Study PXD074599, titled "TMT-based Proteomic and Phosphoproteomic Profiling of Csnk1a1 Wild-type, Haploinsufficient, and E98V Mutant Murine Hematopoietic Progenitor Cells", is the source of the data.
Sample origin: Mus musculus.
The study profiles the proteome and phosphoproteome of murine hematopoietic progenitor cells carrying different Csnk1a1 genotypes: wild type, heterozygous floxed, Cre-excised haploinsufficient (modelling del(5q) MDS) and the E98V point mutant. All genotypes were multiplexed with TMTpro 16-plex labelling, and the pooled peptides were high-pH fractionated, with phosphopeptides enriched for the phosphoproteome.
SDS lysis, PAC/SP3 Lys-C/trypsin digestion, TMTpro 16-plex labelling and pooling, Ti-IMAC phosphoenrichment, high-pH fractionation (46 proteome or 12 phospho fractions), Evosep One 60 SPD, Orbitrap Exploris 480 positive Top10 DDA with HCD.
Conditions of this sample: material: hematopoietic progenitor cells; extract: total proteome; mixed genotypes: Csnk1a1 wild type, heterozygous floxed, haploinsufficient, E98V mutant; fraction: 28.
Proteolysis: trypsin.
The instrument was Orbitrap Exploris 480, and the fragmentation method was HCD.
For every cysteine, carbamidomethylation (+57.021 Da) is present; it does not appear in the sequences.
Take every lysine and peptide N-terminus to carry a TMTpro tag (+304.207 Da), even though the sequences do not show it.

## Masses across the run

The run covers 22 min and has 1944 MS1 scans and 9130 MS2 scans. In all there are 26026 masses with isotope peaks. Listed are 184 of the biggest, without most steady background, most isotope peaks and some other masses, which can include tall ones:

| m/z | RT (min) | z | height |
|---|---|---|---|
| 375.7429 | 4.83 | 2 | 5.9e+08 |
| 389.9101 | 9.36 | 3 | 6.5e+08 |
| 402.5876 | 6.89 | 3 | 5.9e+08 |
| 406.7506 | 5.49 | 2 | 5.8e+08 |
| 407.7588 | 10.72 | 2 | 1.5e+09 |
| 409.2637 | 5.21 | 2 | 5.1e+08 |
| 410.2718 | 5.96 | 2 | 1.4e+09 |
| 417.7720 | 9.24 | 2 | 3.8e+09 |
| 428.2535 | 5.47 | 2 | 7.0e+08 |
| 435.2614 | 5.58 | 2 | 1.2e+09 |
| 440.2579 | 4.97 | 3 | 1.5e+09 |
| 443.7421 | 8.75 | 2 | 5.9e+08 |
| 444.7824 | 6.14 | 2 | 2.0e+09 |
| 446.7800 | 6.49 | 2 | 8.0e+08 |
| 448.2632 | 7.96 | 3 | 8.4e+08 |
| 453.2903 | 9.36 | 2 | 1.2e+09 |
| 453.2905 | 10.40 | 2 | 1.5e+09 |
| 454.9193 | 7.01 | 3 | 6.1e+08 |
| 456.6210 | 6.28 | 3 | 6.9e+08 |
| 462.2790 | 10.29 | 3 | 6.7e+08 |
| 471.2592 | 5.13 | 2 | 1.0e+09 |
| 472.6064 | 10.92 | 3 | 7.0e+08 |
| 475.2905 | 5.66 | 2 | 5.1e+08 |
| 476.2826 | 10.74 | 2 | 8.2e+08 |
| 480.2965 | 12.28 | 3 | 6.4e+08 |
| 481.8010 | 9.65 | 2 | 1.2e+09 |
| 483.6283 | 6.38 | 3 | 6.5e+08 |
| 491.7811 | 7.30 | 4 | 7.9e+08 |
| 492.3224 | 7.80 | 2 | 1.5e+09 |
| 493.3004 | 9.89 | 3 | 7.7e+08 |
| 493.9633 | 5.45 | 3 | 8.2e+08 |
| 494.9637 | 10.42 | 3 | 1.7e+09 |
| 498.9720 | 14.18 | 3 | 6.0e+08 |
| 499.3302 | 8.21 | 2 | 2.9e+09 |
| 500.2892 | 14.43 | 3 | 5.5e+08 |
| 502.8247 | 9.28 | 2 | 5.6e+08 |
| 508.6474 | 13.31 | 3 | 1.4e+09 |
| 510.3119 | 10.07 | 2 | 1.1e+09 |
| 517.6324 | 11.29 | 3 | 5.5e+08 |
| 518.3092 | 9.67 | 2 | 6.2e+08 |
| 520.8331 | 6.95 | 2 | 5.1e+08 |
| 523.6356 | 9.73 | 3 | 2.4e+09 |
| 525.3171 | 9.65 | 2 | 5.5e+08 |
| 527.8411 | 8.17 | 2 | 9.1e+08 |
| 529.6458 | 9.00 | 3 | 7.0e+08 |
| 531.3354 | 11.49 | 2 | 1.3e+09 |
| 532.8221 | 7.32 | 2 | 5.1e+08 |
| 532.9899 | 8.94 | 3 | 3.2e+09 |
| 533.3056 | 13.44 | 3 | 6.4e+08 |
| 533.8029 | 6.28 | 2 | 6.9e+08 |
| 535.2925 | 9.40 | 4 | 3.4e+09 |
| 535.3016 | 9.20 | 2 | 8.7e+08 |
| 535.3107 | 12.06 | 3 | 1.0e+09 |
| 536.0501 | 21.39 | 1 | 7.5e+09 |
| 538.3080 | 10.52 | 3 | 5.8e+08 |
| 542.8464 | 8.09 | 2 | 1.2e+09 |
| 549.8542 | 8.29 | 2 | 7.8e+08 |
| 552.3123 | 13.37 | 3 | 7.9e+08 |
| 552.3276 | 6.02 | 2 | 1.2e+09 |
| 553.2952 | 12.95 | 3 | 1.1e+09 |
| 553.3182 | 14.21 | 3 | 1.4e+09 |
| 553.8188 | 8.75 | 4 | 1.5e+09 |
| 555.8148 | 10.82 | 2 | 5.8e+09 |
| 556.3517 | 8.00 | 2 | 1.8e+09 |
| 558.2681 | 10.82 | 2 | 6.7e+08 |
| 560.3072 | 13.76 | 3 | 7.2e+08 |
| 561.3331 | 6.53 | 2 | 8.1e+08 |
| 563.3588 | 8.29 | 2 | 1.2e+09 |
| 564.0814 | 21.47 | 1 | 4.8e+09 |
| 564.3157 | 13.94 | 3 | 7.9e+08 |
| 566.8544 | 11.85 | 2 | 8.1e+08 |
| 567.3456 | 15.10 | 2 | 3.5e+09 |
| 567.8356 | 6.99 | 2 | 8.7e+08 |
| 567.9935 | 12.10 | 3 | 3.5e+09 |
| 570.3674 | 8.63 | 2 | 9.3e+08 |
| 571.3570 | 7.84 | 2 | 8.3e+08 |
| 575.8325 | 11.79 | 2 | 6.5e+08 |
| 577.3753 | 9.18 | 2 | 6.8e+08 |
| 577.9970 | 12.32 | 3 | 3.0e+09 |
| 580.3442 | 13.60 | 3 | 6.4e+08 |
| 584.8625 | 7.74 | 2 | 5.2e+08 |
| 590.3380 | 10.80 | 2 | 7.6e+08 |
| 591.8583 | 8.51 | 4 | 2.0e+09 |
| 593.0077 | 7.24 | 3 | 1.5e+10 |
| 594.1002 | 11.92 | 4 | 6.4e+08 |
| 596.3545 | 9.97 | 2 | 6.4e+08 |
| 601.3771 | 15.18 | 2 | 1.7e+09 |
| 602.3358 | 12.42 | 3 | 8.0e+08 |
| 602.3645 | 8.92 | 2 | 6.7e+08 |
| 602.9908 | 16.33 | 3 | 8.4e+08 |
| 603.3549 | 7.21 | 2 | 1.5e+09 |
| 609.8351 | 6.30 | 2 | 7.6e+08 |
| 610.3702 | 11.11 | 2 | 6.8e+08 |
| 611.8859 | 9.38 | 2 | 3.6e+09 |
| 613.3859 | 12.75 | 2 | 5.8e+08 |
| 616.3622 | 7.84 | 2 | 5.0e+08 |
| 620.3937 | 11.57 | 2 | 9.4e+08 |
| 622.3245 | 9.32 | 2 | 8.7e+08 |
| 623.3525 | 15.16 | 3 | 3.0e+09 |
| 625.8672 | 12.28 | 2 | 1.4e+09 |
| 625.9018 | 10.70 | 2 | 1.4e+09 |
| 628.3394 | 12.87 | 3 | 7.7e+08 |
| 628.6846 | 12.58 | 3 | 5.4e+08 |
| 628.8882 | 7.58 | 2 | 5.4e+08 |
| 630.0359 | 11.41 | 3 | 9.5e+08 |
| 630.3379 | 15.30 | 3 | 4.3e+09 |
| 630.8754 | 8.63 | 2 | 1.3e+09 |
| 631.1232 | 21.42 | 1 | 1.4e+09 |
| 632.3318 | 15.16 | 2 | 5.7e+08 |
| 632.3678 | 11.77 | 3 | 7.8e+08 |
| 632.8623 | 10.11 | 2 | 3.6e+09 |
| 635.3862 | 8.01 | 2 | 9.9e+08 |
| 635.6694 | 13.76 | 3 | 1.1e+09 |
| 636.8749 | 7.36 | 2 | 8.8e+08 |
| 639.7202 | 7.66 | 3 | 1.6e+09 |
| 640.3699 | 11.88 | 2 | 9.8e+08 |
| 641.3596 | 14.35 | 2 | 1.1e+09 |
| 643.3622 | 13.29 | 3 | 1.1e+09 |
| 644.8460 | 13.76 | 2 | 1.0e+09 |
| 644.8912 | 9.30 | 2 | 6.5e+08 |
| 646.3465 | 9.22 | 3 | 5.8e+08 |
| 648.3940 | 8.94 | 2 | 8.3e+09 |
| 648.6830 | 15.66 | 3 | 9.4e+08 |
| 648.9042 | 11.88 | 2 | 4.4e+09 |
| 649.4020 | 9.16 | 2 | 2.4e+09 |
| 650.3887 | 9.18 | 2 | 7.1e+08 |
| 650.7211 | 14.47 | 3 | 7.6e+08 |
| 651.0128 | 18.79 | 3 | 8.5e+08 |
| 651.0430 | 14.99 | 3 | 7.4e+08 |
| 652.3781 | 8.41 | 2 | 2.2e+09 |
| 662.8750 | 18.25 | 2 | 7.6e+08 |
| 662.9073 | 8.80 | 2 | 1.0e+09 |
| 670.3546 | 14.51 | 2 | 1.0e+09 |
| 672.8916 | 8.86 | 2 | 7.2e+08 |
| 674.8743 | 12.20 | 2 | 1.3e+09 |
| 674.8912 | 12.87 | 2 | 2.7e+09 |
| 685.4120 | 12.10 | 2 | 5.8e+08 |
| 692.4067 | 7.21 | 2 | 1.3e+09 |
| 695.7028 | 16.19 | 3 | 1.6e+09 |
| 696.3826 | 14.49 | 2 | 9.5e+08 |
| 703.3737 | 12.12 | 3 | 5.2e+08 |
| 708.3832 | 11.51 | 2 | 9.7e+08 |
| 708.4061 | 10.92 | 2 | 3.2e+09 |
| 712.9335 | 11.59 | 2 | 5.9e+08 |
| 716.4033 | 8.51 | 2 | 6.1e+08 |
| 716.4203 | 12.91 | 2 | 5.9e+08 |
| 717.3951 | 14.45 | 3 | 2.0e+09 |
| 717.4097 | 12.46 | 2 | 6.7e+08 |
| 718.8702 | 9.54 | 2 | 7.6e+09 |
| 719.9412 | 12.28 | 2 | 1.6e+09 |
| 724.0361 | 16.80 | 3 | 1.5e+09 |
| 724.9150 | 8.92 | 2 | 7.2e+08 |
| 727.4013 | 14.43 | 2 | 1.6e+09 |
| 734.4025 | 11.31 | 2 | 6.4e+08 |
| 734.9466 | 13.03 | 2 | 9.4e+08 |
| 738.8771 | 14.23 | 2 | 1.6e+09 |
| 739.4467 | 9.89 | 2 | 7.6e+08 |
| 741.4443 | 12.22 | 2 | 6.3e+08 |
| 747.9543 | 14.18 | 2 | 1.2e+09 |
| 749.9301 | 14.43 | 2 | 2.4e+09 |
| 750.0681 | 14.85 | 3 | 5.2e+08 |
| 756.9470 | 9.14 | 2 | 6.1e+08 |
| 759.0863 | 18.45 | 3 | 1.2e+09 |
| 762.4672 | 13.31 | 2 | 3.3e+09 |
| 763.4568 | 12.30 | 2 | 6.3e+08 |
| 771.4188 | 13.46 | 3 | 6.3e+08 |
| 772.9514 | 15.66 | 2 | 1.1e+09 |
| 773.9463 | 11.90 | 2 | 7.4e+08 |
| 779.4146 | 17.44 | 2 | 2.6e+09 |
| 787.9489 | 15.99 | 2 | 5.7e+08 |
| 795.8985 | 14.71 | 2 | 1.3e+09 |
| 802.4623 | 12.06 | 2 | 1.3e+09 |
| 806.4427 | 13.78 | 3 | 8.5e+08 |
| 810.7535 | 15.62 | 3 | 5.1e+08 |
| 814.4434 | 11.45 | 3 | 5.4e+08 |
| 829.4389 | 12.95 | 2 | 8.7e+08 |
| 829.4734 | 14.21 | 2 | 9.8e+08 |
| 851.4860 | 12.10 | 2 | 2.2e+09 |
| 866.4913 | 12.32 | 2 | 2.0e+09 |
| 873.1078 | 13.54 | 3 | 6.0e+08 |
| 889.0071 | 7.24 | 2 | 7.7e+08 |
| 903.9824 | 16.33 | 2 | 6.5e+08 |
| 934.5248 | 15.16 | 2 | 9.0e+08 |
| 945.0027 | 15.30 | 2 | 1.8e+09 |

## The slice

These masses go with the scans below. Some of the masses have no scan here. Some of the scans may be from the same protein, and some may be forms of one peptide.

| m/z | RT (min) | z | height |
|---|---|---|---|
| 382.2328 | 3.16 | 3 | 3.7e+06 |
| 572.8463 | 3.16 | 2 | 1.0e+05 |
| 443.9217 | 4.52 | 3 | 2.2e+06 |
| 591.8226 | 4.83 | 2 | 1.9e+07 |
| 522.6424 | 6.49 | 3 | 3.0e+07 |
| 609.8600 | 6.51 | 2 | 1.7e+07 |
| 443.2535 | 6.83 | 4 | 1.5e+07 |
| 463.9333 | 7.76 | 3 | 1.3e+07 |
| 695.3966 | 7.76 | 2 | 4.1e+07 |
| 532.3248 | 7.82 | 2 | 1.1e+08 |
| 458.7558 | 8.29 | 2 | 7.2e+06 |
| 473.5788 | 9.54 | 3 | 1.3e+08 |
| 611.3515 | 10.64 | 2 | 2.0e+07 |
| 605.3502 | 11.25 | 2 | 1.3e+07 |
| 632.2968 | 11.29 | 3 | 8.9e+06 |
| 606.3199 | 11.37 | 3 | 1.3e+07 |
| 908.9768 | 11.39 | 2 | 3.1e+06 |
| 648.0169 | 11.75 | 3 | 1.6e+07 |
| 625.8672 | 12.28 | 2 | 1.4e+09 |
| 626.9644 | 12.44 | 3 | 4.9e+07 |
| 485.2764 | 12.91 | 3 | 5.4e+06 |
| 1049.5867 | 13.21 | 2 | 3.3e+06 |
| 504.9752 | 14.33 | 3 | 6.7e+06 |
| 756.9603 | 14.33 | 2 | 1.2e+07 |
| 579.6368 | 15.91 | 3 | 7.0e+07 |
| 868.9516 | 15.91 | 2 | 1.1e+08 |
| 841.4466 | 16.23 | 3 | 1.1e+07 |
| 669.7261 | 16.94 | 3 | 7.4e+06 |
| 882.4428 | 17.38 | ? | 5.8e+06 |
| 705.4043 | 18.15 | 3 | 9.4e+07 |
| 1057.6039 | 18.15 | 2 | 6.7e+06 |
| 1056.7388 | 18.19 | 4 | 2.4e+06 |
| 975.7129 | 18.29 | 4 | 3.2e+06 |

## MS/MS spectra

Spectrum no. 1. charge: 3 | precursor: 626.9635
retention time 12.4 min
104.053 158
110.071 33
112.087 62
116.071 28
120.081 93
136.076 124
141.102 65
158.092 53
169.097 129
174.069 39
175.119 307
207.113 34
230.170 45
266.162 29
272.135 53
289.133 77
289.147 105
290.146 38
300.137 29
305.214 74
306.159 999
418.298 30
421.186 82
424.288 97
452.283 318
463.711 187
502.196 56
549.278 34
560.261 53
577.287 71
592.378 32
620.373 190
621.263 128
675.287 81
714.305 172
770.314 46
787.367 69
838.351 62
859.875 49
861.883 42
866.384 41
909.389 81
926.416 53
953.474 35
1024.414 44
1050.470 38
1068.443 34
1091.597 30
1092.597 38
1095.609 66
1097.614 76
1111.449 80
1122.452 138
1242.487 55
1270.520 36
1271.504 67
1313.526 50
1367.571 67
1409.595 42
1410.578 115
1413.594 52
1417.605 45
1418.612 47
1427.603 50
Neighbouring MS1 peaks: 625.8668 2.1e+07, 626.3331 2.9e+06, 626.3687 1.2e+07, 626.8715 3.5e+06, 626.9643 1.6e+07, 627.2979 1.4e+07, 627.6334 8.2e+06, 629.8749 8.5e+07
Explained peaks: {"y1+": 175.119, "y2+": 306.159, "y3+": 421.186, "y4+": 577.287, "y4++": 289.147, "y7+": 926.416, "y7++": 463.711, "y12+": 1427.603, "y12++": 714.305, "b1+": 452.283, "b3+": 620.373, "b6+": 953.474, "b11++": 787.367, "y1-NH3+": 158.092, "y2-NH3+": 289.133, "y4-NH3+": 560.261, "y5-NH3+": 675.287, "y6-NH3+": 838.351, "y7-NH3+": 909.389, "y8-NH3+": 1024.414, "y9-NH3+": 1111.449, "y10-NH3+": 1242.487, "y11-NH3+": 1313.526, "y12-H2O+": 1409.595, "y12-NH3+": 1410.578, "a1+": 424.288, "a3+": 592.378, "int PA-CO": 141.102, "int PA": 169.097, "int DR": 272.135, "int PAM": 300.137, "int PAMSD": 502.196, "M immonium": 104.053, "R-NH3 immonium": 112.087, "F immonium": 120.081, "Y immonium": 136.076, "whole tag": 305.214}
Assignment: FPAMSDAYDRDMR, secure
From: Purine nucleoside phosphorylase (Pnp, P23492)

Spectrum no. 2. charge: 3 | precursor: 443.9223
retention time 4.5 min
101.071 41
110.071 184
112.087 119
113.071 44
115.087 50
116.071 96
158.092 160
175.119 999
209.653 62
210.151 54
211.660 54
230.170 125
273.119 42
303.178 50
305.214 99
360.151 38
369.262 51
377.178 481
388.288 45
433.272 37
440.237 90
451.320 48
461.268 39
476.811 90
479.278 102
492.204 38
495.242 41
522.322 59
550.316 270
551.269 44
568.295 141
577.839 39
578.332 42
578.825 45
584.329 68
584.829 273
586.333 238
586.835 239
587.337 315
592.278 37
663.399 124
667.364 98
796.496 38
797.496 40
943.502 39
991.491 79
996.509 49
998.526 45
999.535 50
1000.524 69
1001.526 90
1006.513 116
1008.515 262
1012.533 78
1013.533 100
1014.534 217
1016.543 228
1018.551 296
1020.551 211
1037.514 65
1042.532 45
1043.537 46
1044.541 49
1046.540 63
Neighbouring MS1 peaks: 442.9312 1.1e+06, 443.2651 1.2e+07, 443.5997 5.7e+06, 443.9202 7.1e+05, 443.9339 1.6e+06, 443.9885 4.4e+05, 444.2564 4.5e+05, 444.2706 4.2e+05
Explained peaks: {"y1+": 175.119, "y2+": 303.178, "y3+": 440.237, "y4+": 568.295, "y5+": 667.364, "b2+": 479.278, "b3+": 550.316, "b4+": 663.399, "b8++": 578.332, "y1-NH3+": 158.092, "y4-NH3+": 551.269, "b2-H2O+": 461.268, "a3+": 522.322, "Q immonium": 101.071, "H immonium": 110.071, "R-NH3 immonium": 112.087, "whole tag": 305.214}
Assignment: SSALVQHQR, secure
From: Zinc finger protein 853 (Zfp853, A0A1D5RM95)

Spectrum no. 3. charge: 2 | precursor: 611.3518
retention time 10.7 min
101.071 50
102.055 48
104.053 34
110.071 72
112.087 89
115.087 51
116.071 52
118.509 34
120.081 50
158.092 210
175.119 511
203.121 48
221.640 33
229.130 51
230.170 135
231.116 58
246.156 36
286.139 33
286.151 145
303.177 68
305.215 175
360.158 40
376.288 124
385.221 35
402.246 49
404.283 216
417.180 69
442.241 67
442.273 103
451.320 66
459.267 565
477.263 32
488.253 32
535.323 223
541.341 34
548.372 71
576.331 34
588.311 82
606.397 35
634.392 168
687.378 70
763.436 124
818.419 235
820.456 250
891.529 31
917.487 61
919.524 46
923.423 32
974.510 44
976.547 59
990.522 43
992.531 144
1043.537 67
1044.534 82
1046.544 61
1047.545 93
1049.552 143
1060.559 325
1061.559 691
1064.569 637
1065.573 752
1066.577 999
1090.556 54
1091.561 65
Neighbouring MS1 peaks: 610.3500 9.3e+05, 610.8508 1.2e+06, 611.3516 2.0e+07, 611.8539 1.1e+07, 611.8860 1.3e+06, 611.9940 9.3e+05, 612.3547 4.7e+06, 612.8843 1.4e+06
Explained peaks: {"y1+": 175.119, "y2+": 246.156, "y3+": 303.177, "y4+": 402.246, "y5+": 459.267, "y6+": 588.311, "y7+": 687.378, "y8+": 818.419, "b1+": 404.283, "b2+": 535.323, "b3+": 634.392, "b4+": 763.436, "b5+": 820.456, "b6+": 919.524, "b7+": 976.547, "y1-NH3+": 158.092, "y2-NH3+": 229.130, "y3-NH3+": 286.151, "y4-NH3+": 385.221, "y5-NH3+": 442.241, "a1+": 376.288, "a3+": 606.397, "a6+": 891.529, "int VEG": 286.139, "int MVE": 360.158, "int MVEG": 417.180, "E immonium": 102.055, "M immonium": 104.053, "R-NH3 immonium": 112.087, "whole tag": 305.215}
Assignment: VMVEGVGAR, secure
From: E3 ubiquitin-protein ligase MIB1 (Mib1, Q80SY4)

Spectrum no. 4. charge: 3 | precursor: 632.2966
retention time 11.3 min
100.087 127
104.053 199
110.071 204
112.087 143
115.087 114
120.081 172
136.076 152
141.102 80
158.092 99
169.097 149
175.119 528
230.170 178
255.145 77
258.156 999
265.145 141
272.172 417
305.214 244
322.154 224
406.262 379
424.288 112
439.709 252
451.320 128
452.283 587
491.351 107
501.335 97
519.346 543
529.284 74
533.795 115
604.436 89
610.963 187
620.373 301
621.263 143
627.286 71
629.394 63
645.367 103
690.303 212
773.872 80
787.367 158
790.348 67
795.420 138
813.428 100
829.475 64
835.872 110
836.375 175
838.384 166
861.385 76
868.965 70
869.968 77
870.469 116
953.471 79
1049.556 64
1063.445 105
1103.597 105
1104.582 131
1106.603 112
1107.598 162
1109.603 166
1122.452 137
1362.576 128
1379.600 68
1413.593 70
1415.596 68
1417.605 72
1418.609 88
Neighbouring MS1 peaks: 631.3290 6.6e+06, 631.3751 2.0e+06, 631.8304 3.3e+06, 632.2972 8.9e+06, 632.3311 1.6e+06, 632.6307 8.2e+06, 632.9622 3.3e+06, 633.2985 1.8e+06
Against scan 1, the neutral mass is about 16.00 Da heavier. Recurring here: that scan's b1+, b3+, b6+, b11++ and y1+. Moved by the same mass: scan 1's y2+ to 322.154.
Explained peaks: {"y1+": 175.119, "y2+": 322.154, "b1+": 452.283, "b3+": 620.373, "b6+": 953.471, "b11++": 787.367, "y1-NH3+": 158.092, "y2-CH4SO+": 258.156, "y4-CH4SO+": 529.284, "y5-H2O+": 690.303, "y12-CH4SO+": 1379.600, "a1+": 424.288, "precursor-CH4SO+++": 610.963, "M immonium": 104.053, "R-NH3 immonium": 112.087, "F immonium": 120.081, "Y immonium": 136.076, "whole tag": 305.214}
Assignment: FPAMSDAYDRDM[Oxidation]R, probable
From: Purine nucleoside phosphorylase (Pnp, P23492)

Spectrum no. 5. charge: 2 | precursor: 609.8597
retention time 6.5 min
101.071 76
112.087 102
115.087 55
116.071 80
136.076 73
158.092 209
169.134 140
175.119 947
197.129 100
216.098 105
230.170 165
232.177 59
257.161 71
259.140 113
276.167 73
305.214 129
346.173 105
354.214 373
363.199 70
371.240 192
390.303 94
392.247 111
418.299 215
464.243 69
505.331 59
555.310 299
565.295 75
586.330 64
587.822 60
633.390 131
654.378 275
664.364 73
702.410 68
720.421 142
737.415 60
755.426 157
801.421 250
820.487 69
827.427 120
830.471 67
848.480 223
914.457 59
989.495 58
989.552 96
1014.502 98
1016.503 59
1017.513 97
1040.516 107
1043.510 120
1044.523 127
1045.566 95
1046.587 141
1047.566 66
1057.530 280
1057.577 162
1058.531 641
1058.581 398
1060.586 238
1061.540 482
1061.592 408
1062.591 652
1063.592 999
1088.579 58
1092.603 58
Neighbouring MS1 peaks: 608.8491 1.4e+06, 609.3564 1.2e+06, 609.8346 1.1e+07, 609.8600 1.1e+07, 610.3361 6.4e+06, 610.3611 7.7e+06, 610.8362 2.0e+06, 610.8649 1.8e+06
Explained peaks: {"y1+": 175.119, "y3+": 371.240, "y5+": 586.330, "y7+": 801.421, "b1+": 418.299, "b2+": 505.331, "b3+": 633.390, "b4+": 720.421, "b5+": 848.480, "y1-NH3+": 158.092, "y2-NH3+": 257.161, "y3-NH3+": 354.214, "b4-H2O+": 702.410, "b5-H2O+": 830.471, "a1+": 390.303, "a5+": 820.487, "Q immonium": 101.071, "R-NH3 immonium": 112.087, "whole tag": 305.214}
Assignment: ISQSQPVR, secure
From: E3 ubiquitin-protein ligase UBR5 (Ubr5, Q80TP3)

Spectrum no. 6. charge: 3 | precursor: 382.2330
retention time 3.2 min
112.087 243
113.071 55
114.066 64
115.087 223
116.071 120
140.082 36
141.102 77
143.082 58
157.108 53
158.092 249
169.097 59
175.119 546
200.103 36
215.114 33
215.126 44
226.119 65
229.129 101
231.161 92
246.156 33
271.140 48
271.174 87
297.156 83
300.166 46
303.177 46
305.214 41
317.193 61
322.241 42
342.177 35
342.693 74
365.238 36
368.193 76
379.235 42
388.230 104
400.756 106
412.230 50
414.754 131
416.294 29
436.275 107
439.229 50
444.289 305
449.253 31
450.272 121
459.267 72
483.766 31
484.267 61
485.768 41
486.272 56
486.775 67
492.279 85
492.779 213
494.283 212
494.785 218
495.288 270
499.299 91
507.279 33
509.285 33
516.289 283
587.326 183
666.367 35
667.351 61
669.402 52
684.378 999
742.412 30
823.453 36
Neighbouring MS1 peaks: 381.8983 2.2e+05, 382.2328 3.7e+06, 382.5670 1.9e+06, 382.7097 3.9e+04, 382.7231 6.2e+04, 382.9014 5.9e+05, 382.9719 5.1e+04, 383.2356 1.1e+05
Explained peaks: {"y1+": 175.119, "y2+": 246.156, "y3+": 317.193, "y4+": 388.230, "y5+": 459.267, "y6+": 516.289, "y7+": 587.326, "y8+": 684.378, "y8++": 342.693, "b1++": 231.161, "b5++": 379.235, "b6++": 414.754, "b7++": 450.272, "y1-H2O+": 157.108, "y1-NH3+": 158.092, "y2-NH3+": 229.129, "y3-NH3+": 300.166, "y8-NH3+": 667.351, "b2-NH3++": 271.174, "b4-NH3+": 669.402, "int AA-CO": 115.087, "int PA-CO": 141.102, "int AA": 143.082, "int PA": 169.097, "int AGA": 200.103, "int PAG": 226.119, "int AGAA": 271.140, "int PAGA": 297.156, "int PAGAA": 368.193, "int PAGAAA": 439.229, "R-NH3 immonium": 112.087, "whole tag": 305.214}
Assignment: RPAGAAAAR, secure
From: THAP domain-containing protein 11 (Thap11, Q9JJD0)

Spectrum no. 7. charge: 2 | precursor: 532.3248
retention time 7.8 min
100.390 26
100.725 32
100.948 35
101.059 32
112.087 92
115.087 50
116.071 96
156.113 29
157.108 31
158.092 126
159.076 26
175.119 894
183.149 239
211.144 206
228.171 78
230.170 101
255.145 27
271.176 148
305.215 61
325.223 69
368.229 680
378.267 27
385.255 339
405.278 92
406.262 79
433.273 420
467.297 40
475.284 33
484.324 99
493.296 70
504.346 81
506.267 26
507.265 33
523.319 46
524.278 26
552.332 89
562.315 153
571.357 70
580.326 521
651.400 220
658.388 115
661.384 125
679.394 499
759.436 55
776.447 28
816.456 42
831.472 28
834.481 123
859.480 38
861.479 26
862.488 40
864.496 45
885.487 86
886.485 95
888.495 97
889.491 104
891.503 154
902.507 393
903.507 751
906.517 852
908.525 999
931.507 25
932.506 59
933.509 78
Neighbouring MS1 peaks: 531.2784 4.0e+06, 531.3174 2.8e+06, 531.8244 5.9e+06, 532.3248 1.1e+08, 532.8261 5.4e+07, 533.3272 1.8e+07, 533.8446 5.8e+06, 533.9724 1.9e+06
Explained peaks: {"y1+": 175.119, "y3+": 385.255, "y4+": 484.324, "y5+": 571.357, "y6+": 658.388, "b1+": 406.262, "b2+": 493.296, "b3+": 580.326, "b4+": 679.394, "b5+": 776.447, "y1-H2O+": 157.108, "y1-NH3+": 158.092, "y2-NH3+": 271.176, "y3-NH3+": 368.229, "y4-NH3+": 467.297, "b2-H2O+": 475.284, "b3-H2O+": 562.315, "b4-H2O+": 661.384, "a1+": 378.267, "a3+": 552.332, "a4+": 651.400, "precursor-H2O++": 523.319, "int PL-CO": 183.149, "int PL": 211.144, "R-NH3 immonium": 112.087, "whole tag": 305.215}
Assignment: TSSVPLR, probable
From: U3 small nucleolar RNA-associated protein 6 homolog (Utp6, Q8VCY6)

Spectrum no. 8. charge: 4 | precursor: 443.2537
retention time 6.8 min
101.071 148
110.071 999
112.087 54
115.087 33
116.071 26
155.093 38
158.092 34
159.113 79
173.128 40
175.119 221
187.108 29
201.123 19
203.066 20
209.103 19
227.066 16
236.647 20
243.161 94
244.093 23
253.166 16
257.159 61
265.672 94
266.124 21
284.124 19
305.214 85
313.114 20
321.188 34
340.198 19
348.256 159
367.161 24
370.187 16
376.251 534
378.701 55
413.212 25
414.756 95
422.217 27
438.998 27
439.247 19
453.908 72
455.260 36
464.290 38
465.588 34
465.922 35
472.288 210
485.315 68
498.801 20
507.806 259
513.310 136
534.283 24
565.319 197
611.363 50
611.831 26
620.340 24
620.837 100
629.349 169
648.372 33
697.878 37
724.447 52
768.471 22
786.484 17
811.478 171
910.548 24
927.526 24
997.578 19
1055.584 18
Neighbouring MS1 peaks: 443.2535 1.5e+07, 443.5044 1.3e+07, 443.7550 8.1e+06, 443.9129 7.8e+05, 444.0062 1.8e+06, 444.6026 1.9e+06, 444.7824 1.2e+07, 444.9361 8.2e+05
Explained peaks: {"y1+": 175.119, "y4+": 472.288, "y4++": 236.647, "y7++": 414.756, "y8++": 464.290, "y9++": 507.806, "y10++": 565.319, "y11++": 629.349, "y12++": 697.878, "y12+++": 465.588, "b1+": 376.251, "b2+": 513.310, "b2++": 257.159, "b3++": 321.188, "b4++": 378.701, "b5++": 422.217, "b10+++": 465.922, "y1-NH3+": 158.092, "y4-NH3+": 455.260, "y5-NH3+": 611.363, "y6-NH3+": 724.447, "y7-NH3+": 811.478, "y8-NH3+": 910.548, "y9-NH3+": 997.578, "y9-H2O++": 498.801, "y11-H2O++": 620.340, "y11-NH3++": 620.837, "b4-NH3++": 370.187, "b5-H2O++": 413.212, "a1+": 348.256, "a2+": 485.315, "precursor-NH3++++": 438.998, "int SV-CO": 159.113, "int SL-CO": 173.128, "int SV": 187.108, "int SL": 201.123, "int DS": 203.066, "int QD": 244.093, "int HQ": 266.124, "Q immonium": 101.071, "H immonium": 110.071, "R-NH3 immonium": 112.087, "whole tag": 305.214, "precursor-NH3++++ isotope": 439.247}
Assignment: AHQDSVSLRPSIR, secure
From: RNA polymerase II elongation factor ELL (Ell, O08856)

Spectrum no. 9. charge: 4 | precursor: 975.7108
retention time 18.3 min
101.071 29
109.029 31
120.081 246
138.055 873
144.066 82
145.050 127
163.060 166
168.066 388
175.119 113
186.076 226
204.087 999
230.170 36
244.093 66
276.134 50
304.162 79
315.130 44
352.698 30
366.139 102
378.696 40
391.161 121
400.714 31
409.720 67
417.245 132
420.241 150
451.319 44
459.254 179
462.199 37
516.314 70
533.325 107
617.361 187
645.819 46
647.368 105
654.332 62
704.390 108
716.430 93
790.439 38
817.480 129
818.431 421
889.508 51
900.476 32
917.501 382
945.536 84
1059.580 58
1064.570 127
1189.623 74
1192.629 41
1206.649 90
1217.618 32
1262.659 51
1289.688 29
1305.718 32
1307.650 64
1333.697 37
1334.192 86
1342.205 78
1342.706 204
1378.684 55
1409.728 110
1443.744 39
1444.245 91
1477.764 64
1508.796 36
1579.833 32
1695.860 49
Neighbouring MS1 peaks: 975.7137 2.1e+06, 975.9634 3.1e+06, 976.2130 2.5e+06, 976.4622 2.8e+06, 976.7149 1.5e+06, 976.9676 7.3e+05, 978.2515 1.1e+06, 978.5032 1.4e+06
Explained peaks: {"y1+": 175.119, "y2+": 304.162, "y3+": 417.245, "y4+": 516.314, "y5+": 617.361, "y6+": 716.430, "y7+": 817.480, "y8+": 945.536, "y9+": 1059.580, "y10+": 1206.649, "y11+": 1305.718, "b1+": 420.241, "b2+": 533.325, "b3+": 647.368, "b4+": 704.390, "b5+": 818.431, "b6+": 917.501, "b7+": 1064.570, "b8+": 1192.629, "b9+": 1307.650, "b10+": 1378.684, "b11+": 1477.764, "y10-NH3+": 1189.623, "b6-NH3+": 900.476, "a5+": 790.439, "a6+": 889.508, "ox HexNAc fragment": 138.055, "ox HexNAc fragment": 144.066, "ox HexNAc-2H2O": 168.066, "ox HexNAc-H2O": 186.076, "ox HexNAc": 204.087, "ox HexHexNAc": 366.139, "Y0++": 1342.205, "Y1++": 1443.744, "int QD": 244.093, "int FQ": 276.134, "int QDA": 315.130, "int FQD": 391.161, "int FQDA": 462.199, "Q immonium": 101.071, "F immonium": 120.081, "Y0++ isotope": 1342.706, "Y1++ isotope": 1444.245}
Assignment: DLNGNVFQDAVFN[Glycan:HexNAc2Hex5]QTVTVIER, probable
From: Translocon-associated protein subunit alpha (Ssr1, Q9CY50)

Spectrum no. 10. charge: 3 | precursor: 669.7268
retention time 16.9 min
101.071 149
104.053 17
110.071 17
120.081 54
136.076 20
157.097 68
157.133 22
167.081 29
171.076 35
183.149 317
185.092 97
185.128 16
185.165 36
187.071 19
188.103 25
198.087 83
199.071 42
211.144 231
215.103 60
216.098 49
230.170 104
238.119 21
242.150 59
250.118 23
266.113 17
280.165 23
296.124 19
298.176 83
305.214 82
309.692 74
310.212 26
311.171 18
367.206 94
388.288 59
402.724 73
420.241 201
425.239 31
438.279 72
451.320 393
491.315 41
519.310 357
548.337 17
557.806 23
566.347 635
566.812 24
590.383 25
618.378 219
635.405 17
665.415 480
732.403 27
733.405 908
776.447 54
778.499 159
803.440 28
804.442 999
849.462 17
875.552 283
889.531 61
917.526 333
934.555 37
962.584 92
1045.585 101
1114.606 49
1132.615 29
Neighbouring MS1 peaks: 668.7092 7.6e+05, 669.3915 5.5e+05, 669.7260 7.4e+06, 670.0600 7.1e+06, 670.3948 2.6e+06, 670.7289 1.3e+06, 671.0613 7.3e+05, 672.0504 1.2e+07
Explained peaks: {"y1+": 451.320, "y2+": 566.347, "y3+": 665.415, "y4+": 778.499, "y5+": 875.552, "y5++": 438.279, "y6+": 962.584, "b1+": 420.241, "b2+": 519.310, "b3+": 618.378, "b4+": 733.405, "b5+": 804.442, "b6+": 917.526, "b7+": 1045.585, "b8+": 1132.615, "y2-H2O+": 548.337, "b8-H2O+": 1114.606, "a2+": 491.315, "a3+": 590.383, "a5+": 776.447, "a6+": 889.531, "int SP-CO": 157.097, "int AL-CO": 157.133, "int SP-H2O": 167.081, "int PL-CO": 183.149, "int SP": 185.092, "int AL": 185.128, "int DA": 187.071, "int QS-CO": 188.103, "int QS-H2O": 198.087, "int PL": 211.144, "int VD": 215.103, "int QS": 216.098, "int LQ": 242.150, "int SPL-H2O": 280.165, "int SPL": 298.176, "int PLV": 310.212, "int PLVD": 425.239, "Q immonium": 101.071, "whole tag": 305.214}
Assignment: DVVDALQSPLVDK, secure
From: Acyl-coenzyme A thioesterase 1 (Acot1, O55137)

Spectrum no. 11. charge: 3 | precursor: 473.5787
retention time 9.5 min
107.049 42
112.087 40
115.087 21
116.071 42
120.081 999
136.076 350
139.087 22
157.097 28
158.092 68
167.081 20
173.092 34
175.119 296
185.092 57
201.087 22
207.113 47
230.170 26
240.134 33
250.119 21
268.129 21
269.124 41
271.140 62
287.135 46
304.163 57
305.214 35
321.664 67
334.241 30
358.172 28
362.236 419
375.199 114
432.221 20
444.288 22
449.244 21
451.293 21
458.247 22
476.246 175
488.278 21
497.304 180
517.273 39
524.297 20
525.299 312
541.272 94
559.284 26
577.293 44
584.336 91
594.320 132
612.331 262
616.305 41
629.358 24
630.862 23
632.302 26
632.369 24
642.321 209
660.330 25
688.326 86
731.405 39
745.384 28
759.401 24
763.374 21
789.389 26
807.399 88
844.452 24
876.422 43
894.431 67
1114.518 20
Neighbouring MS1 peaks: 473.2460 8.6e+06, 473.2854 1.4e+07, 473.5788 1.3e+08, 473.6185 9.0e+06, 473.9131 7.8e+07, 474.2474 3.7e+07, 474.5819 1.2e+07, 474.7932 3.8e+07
Explained peaks: nothing assigned
Assignment: none found

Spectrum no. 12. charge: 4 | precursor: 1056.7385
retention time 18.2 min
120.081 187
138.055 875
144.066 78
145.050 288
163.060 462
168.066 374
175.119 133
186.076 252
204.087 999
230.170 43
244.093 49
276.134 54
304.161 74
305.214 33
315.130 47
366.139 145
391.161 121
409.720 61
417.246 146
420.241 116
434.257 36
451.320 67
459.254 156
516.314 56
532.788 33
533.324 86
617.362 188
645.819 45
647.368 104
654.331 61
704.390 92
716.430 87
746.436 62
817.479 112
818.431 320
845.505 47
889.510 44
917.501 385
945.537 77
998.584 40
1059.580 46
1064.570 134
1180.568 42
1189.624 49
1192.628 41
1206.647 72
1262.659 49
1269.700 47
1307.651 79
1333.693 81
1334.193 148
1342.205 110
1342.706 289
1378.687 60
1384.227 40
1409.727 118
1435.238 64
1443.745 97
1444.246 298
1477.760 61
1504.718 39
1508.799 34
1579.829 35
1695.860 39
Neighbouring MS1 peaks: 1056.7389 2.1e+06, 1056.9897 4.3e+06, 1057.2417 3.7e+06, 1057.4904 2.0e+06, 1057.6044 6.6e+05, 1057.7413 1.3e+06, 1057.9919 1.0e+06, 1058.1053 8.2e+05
Explained peaks: {"y1+": 175.119, "y2+": 304.161, "y3+": 417.246, "y4+": 516.314, "y5+": 617.362, "y6+": 716.430, "y7+": 817.479, "y8+": 945.537, "y9+": 1059.580, "y10+": 1206.647, "b1+": 420.241, "b2+": 533.324, "b3+": 647.368, "b4+": 704.390, "b5+": 818.431, "b6+": 917.501, "b7+": 1064.570, "b8+": 1192.628, "b9+": 1307.651, "b10+": 1378.687, "b11+": 1477.760, "y10-NH3+": 1189.624, "a6+": 889.510, "ox HexNAc fragment": 138.055, "ox HexNAc fragment": 144.066, "ox HexNAc-2H2O": 168.066, "ox HexNAc-H2O": 186.076, "ox HexNAc": 204.087, "ox HexHexNAc": 366.139, "Y0++": 1342.205, "Y1++": 1443.745, "int QD": 244.093, "int FQ": 276.134, "int QDA": 315.130, "int FQD": 391.161, "F immonium": 120.081, "whole tag": 305.214, "Y0++ isotope": 1342.706, "Y1++ isotope": 1444.246}
Assignment: DLNGNVFQDAVFN[Glycan:HexNAc2Hex7]QTVTVIER, probable
From: Translocon-associated protein subunit alpha (Ssr1, Q9CY50)

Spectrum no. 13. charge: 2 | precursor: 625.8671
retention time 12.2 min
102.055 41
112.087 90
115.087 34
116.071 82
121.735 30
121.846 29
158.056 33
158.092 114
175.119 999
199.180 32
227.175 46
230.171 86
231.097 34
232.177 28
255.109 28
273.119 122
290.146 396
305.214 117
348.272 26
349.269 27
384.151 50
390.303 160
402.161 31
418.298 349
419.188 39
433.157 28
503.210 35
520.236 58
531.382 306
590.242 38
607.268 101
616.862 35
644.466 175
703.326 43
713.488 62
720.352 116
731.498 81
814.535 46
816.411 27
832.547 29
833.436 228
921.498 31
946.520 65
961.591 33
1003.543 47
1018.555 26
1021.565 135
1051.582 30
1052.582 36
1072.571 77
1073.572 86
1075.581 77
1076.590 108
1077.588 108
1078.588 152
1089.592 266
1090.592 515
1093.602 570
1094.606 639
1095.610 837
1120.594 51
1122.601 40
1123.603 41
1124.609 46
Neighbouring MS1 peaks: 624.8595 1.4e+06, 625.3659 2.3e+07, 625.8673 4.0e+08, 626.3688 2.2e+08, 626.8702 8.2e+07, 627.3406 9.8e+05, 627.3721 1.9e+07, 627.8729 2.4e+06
Explained peaks: {"y1+": 175.119, "y2+": 290.146, "y3+": 419.188, "y4+": 520.236, "y5+": 607.268, "y6+": 720.352, "y7+": 833.436, "b1+": 418.298, "b2+": 531.382, "b3+": 644.466, "b4+": 731.498, "b5+": 832.547, "b6+": 961.591, "y1-NH3+": 158.092, "y2-NH3+": 273.119, "y3-NH3+": 402.161, "y4-NH3+": 503.210, "y5-NH3+": 590.242, "y6-NH3+": 703.326, "y7-NH3+": 816.411, "b4-H2O+": 713.488, "b5-H2O+": 814.535, "a1+": 390.303, "precursor-H2O++": 616.862, "int IL-CO": 199.180, "int IL": 227.175, "int TE": 231.097, "int STED": 433.157, "E immonium": 102.055, "R-NH3 immonium": 112.087, "whole tag": 305.214}
Assignment: IILSTEDR, secure
From: Delta(14)-sterol reductase LBR (Lbr, Q3U9G9)

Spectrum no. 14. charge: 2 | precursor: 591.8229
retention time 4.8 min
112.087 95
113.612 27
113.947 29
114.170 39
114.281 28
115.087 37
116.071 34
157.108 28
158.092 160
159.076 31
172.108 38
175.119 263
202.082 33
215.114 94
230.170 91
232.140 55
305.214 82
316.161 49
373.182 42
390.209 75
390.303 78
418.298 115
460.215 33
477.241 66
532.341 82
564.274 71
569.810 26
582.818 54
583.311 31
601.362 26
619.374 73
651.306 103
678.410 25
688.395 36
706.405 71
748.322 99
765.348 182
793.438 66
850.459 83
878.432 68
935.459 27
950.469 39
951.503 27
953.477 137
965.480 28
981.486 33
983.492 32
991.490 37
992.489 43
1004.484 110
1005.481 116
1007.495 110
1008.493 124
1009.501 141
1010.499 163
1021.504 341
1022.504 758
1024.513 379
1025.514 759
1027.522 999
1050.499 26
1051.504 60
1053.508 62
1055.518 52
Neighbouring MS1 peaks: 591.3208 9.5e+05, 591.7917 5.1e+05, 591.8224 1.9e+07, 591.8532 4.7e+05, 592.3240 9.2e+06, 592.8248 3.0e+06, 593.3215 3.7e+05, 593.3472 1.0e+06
Explained peaks: {"y1+": 175.119, "y2+": 232.140, "y4+": 390.209, "y5+": 477.241, "y6+": 564.274, "y7+": 651.306, "y8+": 765.348, "b1+": 418.298, "b2+": 532.341, "b3+": 619.374, "b4+": 706.405, "b5+": 793.438, "b6+": 850.459, "b7+": 951.503, "y1-H2O+": 157.108, "y1-NH3+": 158.092, "y2-NH3+": 215.114, "y3-NH3+": 316.161, "y4-NH3+": 373.182, "y5-NH3+": 460.215, "y8-NH3+": 748.322, "b3-H2O+": 601.362, "b4-H2O+": 688.395, "a1+": 390.303, "a4+": 678.410, "precursor-H2O++": 582.818, "precursor-NH3++": 583.311, "R-NH3 immonium": 112.087, "whole tag": 305.214}
Assignment: LNSSSGTGR, secure
From: E3 ubiquitin-protein ligase UBR5 (Ubr5, Q80TP3)

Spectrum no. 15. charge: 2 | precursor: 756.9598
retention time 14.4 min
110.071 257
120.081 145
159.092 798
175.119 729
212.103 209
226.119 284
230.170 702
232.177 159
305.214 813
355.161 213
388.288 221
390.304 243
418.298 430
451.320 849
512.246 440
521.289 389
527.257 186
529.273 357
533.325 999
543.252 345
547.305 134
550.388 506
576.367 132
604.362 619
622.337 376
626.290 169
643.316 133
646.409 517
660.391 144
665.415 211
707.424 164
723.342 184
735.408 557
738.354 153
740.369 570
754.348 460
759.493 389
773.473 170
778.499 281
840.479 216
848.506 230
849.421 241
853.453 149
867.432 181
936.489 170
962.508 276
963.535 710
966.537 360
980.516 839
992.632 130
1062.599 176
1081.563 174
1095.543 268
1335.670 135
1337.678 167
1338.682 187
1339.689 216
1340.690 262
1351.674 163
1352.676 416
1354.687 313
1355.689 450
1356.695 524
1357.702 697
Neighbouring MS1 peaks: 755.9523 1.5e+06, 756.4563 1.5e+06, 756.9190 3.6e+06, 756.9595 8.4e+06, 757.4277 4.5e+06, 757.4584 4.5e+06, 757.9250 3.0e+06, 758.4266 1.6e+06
Explained peaks: {"y1+": 451.320, "y2+": 550.388, "y3+": 665.415, "y4+": 778.499, "y6+": 992.632, "b2+": 521.289, "b3+": 622.337, "b5+": 848.506, "b6+": 963.535, "b7+": 1062.599, "whole tag": 305.214}
Assignment: TDTILDVK, secure
From: Striatin (Strn, O55106)

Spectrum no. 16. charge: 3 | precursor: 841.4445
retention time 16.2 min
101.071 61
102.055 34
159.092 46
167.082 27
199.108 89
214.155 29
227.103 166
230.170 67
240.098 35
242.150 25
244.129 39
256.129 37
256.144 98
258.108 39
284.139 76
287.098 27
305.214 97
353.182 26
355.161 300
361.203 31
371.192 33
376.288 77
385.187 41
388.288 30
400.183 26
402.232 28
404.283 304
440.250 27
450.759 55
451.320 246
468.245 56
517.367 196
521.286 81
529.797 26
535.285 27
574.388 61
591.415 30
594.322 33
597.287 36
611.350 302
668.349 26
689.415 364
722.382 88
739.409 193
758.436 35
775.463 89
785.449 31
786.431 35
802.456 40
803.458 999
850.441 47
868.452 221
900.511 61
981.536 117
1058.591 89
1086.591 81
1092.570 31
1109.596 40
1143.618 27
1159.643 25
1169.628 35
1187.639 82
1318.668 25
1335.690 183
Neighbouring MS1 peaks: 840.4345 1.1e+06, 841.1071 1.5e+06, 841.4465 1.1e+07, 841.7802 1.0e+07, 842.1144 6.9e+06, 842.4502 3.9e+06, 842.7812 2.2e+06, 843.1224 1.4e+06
Explained peaks: {"y1+": 451.320, "y2+": 611.350, "y3+": 739.409, "y4+": 868.452, "y5+": 981.536, "y6+": 1109.596, "y8+": 1335.690, "y8++": 668.349, "b1+": 404.283, "b2+": 517.367, "b3+": 574.388, "b4+": 689.415, "b5+": 803.458, "b6+": 900.511, "b7+": 1086.591, "b8+": 1187.639, "y2-NH3+": 594.322, "y3-NH3+": 722.382, "y4-H2O+": 850.441, "y6-NH3+": 1092.570, "y8-NH3+": 1318.668, "b5-H2O+": 785.449, "b5-NH3+": 786.431, "b8-H2O+": 1169.628, "a1+": 376.288, "a5+": 775.463, "a7+": 1058.591, "a8+": 1159.643, "int TP": 199.108, "int QL-CO": 214.155, "int PE": 227.103, "int EQ-H2O": 240.098, "int QL": 242.150, "int PW-CO": 256.144, "int EQ": 258.108, "int PW": 284.139, "int GDN": 287.098, "int EQL-H2O": 353.182, "int PEQ": 355.161, "int EQL": 371.192, "int PWT": 385.187, "int IGDN": 400.183, "int PEQL": 468.245, "int PEQLE": 597.287, "Q immonium": 101.071, "E immonium": 102.055, "W immonium": 159.092, "whole tag": 305.214}
Assignment: VIGDNPWTPEQLEQCK, secure
From: Proteasome adapter and scaffold protein ECM29 (Ecpas, Q6PDI5)

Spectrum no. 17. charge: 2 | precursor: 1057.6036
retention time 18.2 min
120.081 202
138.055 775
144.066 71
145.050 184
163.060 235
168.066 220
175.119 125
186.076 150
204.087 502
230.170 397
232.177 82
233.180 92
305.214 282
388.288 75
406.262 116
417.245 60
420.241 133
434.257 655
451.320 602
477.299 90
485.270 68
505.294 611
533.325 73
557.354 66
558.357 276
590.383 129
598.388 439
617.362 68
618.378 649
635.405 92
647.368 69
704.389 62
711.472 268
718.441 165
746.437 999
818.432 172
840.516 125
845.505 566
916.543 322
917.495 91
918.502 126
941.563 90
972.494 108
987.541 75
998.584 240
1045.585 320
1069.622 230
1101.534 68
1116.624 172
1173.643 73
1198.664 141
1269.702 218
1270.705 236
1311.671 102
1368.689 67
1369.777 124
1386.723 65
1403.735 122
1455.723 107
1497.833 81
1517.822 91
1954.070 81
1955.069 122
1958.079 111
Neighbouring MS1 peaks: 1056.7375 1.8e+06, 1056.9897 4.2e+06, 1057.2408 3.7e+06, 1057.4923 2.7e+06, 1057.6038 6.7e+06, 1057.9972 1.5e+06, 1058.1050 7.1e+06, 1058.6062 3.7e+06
Explained peaks: {"y1+": 451.320, "y2+": 598.388, "y3+": 711.472, "y4+": 840.516, "y5+": 941.563, "y6+": 998.584, "y7+": 1069.622, "y8+": 1198.664, "y9+": 1269.702, "b1+": 434.257, "b2+": 505.294, "b3+": 618.378, "b4+": 746.437, "b5+": 845.505, "b6+": 916.543, "b7+": 1045.585, "b8+": 1116.624, "b9+": 1173.643, "b11+": 1403.735, "a1+": 406.262, "a2+": 477.299, "a3+": 590.383, "a4+": 718.441, "F immonium": 120.081, "whole tag": 305.214, "y9+ isotope": 1270.705}
Assignment: EALQVAEAGTELFK, secure
From: U3 small nucleolar RNA-associated protein 6 homolog (Utp6, Q8VCY6)

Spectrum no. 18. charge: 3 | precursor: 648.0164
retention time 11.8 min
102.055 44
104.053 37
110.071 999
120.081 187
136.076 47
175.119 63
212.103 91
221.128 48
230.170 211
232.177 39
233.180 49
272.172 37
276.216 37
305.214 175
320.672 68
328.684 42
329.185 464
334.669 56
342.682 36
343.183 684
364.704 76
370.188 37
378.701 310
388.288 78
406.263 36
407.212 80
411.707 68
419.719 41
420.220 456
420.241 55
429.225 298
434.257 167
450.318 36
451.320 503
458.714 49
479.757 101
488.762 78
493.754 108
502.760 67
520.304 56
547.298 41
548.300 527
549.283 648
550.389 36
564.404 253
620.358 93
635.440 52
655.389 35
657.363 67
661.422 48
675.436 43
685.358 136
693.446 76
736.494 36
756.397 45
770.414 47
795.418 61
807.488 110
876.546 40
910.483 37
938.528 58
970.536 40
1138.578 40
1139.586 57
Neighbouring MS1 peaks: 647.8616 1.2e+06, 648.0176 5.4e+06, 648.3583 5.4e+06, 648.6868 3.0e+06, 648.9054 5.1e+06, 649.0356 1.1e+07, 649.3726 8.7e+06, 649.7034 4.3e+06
Explained peaks: {"y1+": 451.320, "y2+": 564.404, "y3+": 693.446, "y4+": 807.488, "y5+": 938.528, "b1+": 434.257, "b2+": 548.300, "b3+": 685.358, "b3++": 343.183, "b4+": 756.397, "b4++": 378.701, "b5++": 429.225, "b6++": 502.760, "y3-H2O+": 675.436, "b3-NH3++": 334.669, "b4-NH3++": 370.188, "b5-H2O++": 420.220, "b6-H2O++": 493.754, "a1+": 406.263, "a2+": 520.304, "a3+": 657.363, "E immonium": 102.055, "M immonium": 104.053, "H immonium": 110.071, "F immonium": 120.081, "whole tag": 305.214}
Assignment: ENHATFMNELK, secure
From: Integrator complex subunit 6-like (Ints6l, Q8BND4) (or a close relative)

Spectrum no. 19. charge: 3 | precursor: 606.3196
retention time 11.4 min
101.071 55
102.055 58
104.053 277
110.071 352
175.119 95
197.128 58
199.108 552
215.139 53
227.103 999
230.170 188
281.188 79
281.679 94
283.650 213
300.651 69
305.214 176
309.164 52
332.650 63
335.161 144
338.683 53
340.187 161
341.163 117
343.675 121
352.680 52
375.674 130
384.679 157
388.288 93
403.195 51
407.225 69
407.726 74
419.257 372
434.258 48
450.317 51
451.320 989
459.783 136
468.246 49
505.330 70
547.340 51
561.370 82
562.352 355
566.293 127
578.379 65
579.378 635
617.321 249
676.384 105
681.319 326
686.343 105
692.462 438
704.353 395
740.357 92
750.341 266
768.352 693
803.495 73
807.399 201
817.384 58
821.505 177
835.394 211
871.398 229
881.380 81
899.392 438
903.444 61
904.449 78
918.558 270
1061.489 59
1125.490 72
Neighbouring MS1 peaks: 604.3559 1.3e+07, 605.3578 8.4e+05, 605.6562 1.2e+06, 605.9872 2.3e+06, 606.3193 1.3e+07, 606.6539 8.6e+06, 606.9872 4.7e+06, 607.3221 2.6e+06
Explained peaks: {"y1+": 451.320, "y2+": 579.378, "y3+": 692.462, "y4+": 821.505, "y5+": 918.558, "y5++": 459.783, "b1+": 419.257, "b2+": 566.293, "b3+": 681.319, "b4+": 768.352, "b5+": 899.392, "b7+": 1125.490, "y2-H2O+": 561.370, "y2-NH3+": 562.352, "y2-NH3++": 281.679, "y4-H2O+": 803.495, "y8-H2O++": 617.321, "b4-CH4SO+": 704.353, "b4-H2O+": 750.341, "b5-CH4SO+": 835.394, "b5-H2O+": 881.380, "b7-CH4SO+": 1061.489, "a4+": 740.357, "a5+": 871.398, "int PE-CO": 199.108, "int PE": 227.103, "int PEL": 340.187, "int PELQ": 468.246, "Q immonium": 101.071, "E immonium": 102.055, "M immonium": 104.053, "whole tag": 305.214}
Assignment: NM[Oxidation]DSMPELQK, secure
From: Regulator of nonsense transcripts 1 (Upf1, Q9EPU0)

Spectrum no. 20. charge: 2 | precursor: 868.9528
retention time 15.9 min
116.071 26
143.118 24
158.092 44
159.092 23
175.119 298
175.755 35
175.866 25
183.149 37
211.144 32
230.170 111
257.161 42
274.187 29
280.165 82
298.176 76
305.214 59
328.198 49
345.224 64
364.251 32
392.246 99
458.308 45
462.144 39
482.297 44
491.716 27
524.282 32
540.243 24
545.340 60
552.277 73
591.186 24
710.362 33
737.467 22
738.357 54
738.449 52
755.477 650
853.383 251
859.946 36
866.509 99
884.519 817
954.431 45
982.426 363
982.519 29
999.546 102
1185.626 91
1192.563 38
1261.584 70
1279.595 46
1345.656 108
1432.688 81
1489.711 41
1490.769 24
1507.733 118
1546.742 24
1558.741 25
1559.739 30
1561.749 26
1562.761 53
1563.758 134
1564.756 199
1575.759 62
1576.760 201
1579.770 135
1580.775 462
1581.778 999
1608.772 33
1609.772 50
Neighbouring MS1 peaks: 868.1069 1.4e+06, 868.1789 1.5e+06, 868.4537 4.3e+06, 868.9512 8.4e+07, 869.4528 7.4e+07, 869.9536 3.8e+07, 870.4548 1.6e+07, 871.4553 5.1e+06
Explained peaks: {"y1+": 175.119, "y2+": 274.187, "y3+": 345.224, "y4+": 458.308, "y5+": 545.340, "y7+": 755.477, "y8+": 884.519, "y9+": 999.546, "y10+": 1185.626, "y11+": 1345.656, "b1+": 392.246, "b2+": 552.277, "b3+": 738.357, "b4+": 853.383, "b5+": 982.426, "b7+": 1192.563, "b8+": 1279.595, "y1-NH3+": 158.092, "y2-NH3+": 257.161, "y3-NH3+": 328.198, "y7-H2O+": 737.467, "y7-NH3+": 738.449, "y8-H2O+": 866.509, "y9-NH3+": 982.519, "b8-H2O+": 1261.584, "a1+": 364.251, "a2+": 524.282, "a3+": 710.362, "a5+": 954.431, "precursor-H2O++": 859.946, "int PL-CO": 183.149, "int PL": 211.144, "int PLS-H2O": 280.165, "int PLS": 298.176, "int CWD": 462.144, "int PLSIA": 482.297, "int CWDE": 591.186, "W immonium": 159.092, "whole tag": 305.214}
Assignment: SCWDEPLSIAVR, secure
From: Acyl-coenzyme A thioesterase 1 (Acot1, O55137) (or a close relative)

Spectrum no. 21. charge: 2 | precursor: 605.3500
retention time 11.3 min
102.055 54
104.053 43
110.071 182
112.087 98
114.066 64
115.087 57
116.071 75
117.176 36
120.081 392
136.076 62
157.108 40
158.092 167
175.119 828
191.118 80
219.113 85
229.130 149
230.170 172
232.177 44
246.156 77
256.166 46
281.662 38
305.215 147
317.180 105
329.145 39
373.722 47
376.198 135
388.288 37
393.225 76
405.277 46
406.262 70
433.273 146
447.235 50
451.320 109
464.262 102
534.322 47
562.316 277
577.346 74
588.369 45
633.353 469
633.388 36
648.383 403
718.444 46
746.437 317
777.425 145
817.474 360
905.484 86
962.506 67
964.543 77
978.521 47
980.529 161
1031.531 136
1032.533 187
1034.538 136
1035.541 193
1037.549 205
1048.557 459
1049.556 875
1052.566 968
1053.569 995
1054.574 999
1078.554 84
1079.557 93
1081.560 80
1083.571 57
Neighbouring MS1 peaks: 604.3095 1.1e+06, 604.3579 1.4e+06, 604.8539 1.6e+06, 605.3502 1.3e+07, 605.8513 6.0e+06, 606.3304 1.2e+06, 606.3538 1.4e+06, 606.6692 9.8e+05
Explained peaks: {"y1+": 175.119, "y2+": 246.156, "y3+": 393.225, "y4+": 464.262, "y5+": 577.346, "y6+": 648.383, "y7+": 777.425, "b1+": 433.273, "b2+": 562.316, "b3+": 633.353, "b4+": 746.437, "b5+": 817.474, "b6+": 964.543, "y1-H2O+": 157.108, "y1-NH3+": 158.092, "y2-NH3+": 229.130, "y3-NH3+": 376.198, "y4-NH3+": 447.235, "a1+": 405.277, "a2+": 534.322, "a4+": 718.444, "int ALA": 256.166, "E immonium": 102.055, "R-NH3 immonium": 112.087, "F immonium": 120.081, "whole tag": 305.215}
Assignment: QEALAFAR, secure
From: Inactive glycosyltransferase 25 family member 3 (Cercam, A3KGW5)

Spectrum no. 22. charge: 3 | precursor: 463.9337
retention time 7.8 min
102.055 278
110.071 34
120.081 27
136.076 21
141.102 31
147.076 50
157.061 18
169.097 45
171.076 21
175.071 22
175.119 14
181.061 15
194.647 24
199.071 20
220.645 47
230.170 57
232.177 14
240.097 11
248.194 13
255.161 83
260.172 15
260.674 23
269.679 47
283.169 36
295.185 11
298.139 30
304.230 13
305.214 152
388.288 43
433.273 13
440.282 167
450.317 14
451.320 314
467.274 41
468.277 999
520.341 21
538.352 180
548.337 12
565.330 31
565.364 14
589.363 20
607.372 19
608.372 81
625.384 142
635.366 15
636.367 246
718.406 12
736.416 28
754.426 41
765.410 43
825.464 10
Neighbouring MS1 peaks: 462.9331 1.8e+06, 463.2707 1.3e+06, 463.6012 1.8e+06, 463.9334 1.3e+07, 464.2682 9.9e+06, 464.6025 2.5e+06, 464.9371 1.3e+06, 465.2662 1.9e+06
Explained peaks: {"y1+": 451.320, "y2+": 538.352, "y2++": 269.679, "y3+": 625.384, "y4+": 754.426, "y5+": 825.464, "b1+": 468.277, "b2+": 565.330, "b3+": 636.367, "b4+": 765.410, "y2-H2O+": 520.341, "y2-H2O++": 260.674, "y3-H2O+": 607.372, "y4-H2O+": 736.416, "a1+": 440.282, "a3+": 608.372, "int PA-CO": 141.102, "int SS-CO": 147.076, "int SS-H2O": 157.061, "int PA": 169.097, "int SS": 175.071, "int PAE": 298.139, "E immonium": 102.055, "Y immonium": 136.076, "whole tag": 305.214}
Assignment: YPAESSK, secure
From: Proteasome adapter and scaffold protein ECM29 (Ecpas, Q6PDI5)

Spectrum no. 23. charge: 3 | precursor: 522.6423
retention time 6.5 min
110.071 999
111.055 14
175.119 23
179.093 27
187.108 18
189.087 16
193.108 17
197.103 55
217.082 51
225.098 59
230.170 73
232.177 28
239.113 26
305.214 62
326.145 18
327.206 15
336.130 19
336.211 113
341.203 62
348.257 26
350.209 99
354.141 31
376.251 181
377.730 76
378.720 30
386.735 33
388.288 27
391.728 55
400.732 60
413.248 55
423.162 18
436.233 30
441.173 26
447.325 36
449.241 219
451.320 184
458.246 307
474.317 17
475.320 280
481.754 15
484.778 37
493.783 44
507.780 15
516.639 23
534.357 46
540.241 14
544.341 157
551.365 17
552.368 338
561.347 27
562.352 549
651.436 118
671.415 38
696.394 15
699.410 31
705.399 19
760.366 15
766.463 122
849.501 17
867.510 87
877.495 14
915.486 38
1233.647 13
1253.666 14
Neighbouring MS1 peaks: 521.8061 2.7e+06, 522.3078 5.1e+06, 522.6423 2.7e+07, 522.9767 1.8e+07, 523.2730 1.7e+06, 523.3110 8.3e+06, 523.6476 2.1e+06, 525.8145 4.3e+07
Explained peaks: {"y1+": 451.320, "y2+": 552.368, "y3+": 651.436, "y4+": 766.463, "y5+": 867.510, "b1+": 376.251, "b2+": 475.320, "b3+": 562.352, "b4+": 699.410, "b4++": 350.209, "b5++": 400.732, "b6+": 915.486, "b6++": 458.246, "b7++": 507.780, "y5-H2O+": 849.501, "y6-H2O++": 493.783, "b3-H2O+": 544.341, "b4-H2O++": 341.203, "b5-H2O++": 391.728, "b6-H2O++": 449.241, "a1+": 348.257, "a2+": 447.325, "a3+": 534.357, "a4+": 671.415, "precursor-H2O+++": 516.639, "int VS": 187.108, "int TD-CO": 189.087, "int SH-CO": 197.103, "int TD": 217.082, "int SH": 225.098, "int HT": 239.113, "int SHT": 326.145, "int HTD-H2O": 336.130, "int HTD": 354.141, "int SHTD": 441.173, "H immonium": 110.071, "whole tag": 305.214}
Assignment: AVSHTDVTK, secure
From: Lysine-specific demethylase 3A (Kdm3a, Q6PCM1)

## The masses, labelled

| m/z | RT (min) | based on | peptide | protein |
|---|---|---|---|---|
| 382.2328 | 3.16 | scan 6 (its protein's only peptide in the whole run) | RPAGAAAAR | Thap11 (rests on one peptide) |
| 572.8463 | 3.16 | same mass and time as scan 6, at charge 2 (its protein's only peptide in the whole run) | RPAGAAAAR | Thap11 (rests on one peptide) |
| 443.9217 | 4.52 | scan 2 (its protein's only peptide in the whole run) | SSALVQHQR | Zfp853 (rests on one peptide) |
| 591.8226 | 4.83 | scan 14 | LNSSSGTGR | Ubr5 |
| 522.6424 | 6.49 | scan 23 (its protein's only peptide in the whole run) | AVSHTDVTK | Kdm3a (rests on one peptide) |
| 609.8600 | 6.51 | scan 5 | ISQSQPVR | Ubr5 |
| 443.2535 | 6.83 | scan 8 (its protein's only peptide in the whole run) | AHQDSVSLRPSIR | Ell (rests on one peptide) |
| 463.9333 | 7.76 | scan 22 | YPAESSK | Ecpas |
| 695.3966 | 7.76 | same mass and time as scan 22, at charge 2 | YPAESSK | Ecpas |
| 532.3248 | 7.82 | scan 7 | TSSVPLR | Utp6 |
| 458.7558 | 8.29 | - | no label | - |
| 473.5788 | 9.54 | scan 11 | no label | - |
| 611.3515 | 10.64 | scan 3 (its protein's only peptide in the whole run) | VMVEGVGAR | Mib1 (rests on one peptide) |
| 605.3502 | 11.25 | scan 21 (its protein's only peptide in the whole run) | QEALAFAR | Cercam (rests on one peptide) |
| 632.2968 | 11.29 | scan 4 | FPAMSDAYDRDM[Oxidation]R | Pnp |
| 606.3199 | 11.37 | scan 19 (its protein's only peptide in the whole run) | NM[Oxidation]DSMPELQK | Upf1 (rests on one peptide) |
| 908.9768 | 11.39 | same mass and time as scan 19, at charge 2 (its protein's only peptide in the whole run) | NM[Oxidation]DSMPELQK | Upf1 (rests on one peptide) |
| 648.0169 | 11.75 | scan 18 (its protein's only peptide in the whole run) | ENHATFMNELK | Ints6l (or a close relative) (rests on one peptide) |
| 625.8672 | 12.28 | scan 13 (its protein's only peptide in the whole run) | IILSTEDR | Lbr (rests on one peptide) |
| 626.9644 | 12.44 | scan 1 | FPAMSDAYDRDMR | Pnp |
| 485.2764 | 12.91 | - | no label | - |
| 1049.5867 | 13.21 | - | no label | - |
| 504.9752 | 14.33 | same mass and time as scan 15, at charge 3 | TDTILDVK | Strn |
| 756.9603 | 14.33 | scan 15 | TDTILDVK | Strn |
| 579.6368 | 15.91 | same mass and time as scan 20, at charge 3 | SCWDEPLSIAVR | Acot1 (or a close relative) |
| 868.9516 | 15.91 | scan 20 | SCWDEPLSIAVR | Acot1 (or a close relative) |
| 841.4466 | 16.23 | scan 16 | VIGDNPWTPEQLEQCK | Ecpas |
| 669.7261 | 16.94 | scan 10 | DVVDALQSPLVDK | Acot1 |
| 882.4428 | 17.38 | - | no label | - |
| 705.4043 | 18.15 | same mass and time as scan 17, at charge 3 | EALQVAEAGTELFK | Utp6 |
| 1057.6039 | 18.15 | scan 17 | EALQVAEAGTELFK | Utp6 |
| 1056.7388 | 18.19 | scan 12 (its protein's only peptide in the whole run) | DLNGNVFQDAVFN[Glycan:HexNAc2Hex7]QTVTVIER | Ssr1 (rests on one peptide) |
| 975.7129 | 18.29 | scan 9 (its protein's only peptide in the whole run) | DLNGNVFQDAVFN[Glycan:HexNAc2Hex5]QTVTVIER | Ssr1 (rests on one peptide) |

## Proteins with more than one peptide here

- Scans 5 and 14: 2 peptides of E3 ubiquitin-protein ligase UBR5 (Ubr5, Q80TP3). These scans cover residues 92-100 and 1542-1549 of its 2792 residues.
- Scans 7 and 17: 2 peptides of U3 small nucleolar RNA-associated protein 6 homolog (Utp6, Q8VCY6). These scans cover residues 342-348 and 388-401 of its 597 residues.
- Scans 10 and 20: 2 peptides of Acyl-coenzyme A thioesterase 1 (Acot1, O55137). These scans cover residues 13-24 and 291-303 of its 419 residues. 1 of the peptides could also come from a close relative.
- Scans 16 and 22: 2 peptides of Proteasome adapter and scaffold protein ECM29 (Ecpas, Q6PDI5). These scans cover residues 144-150 and 224-239 of its 1840 residues.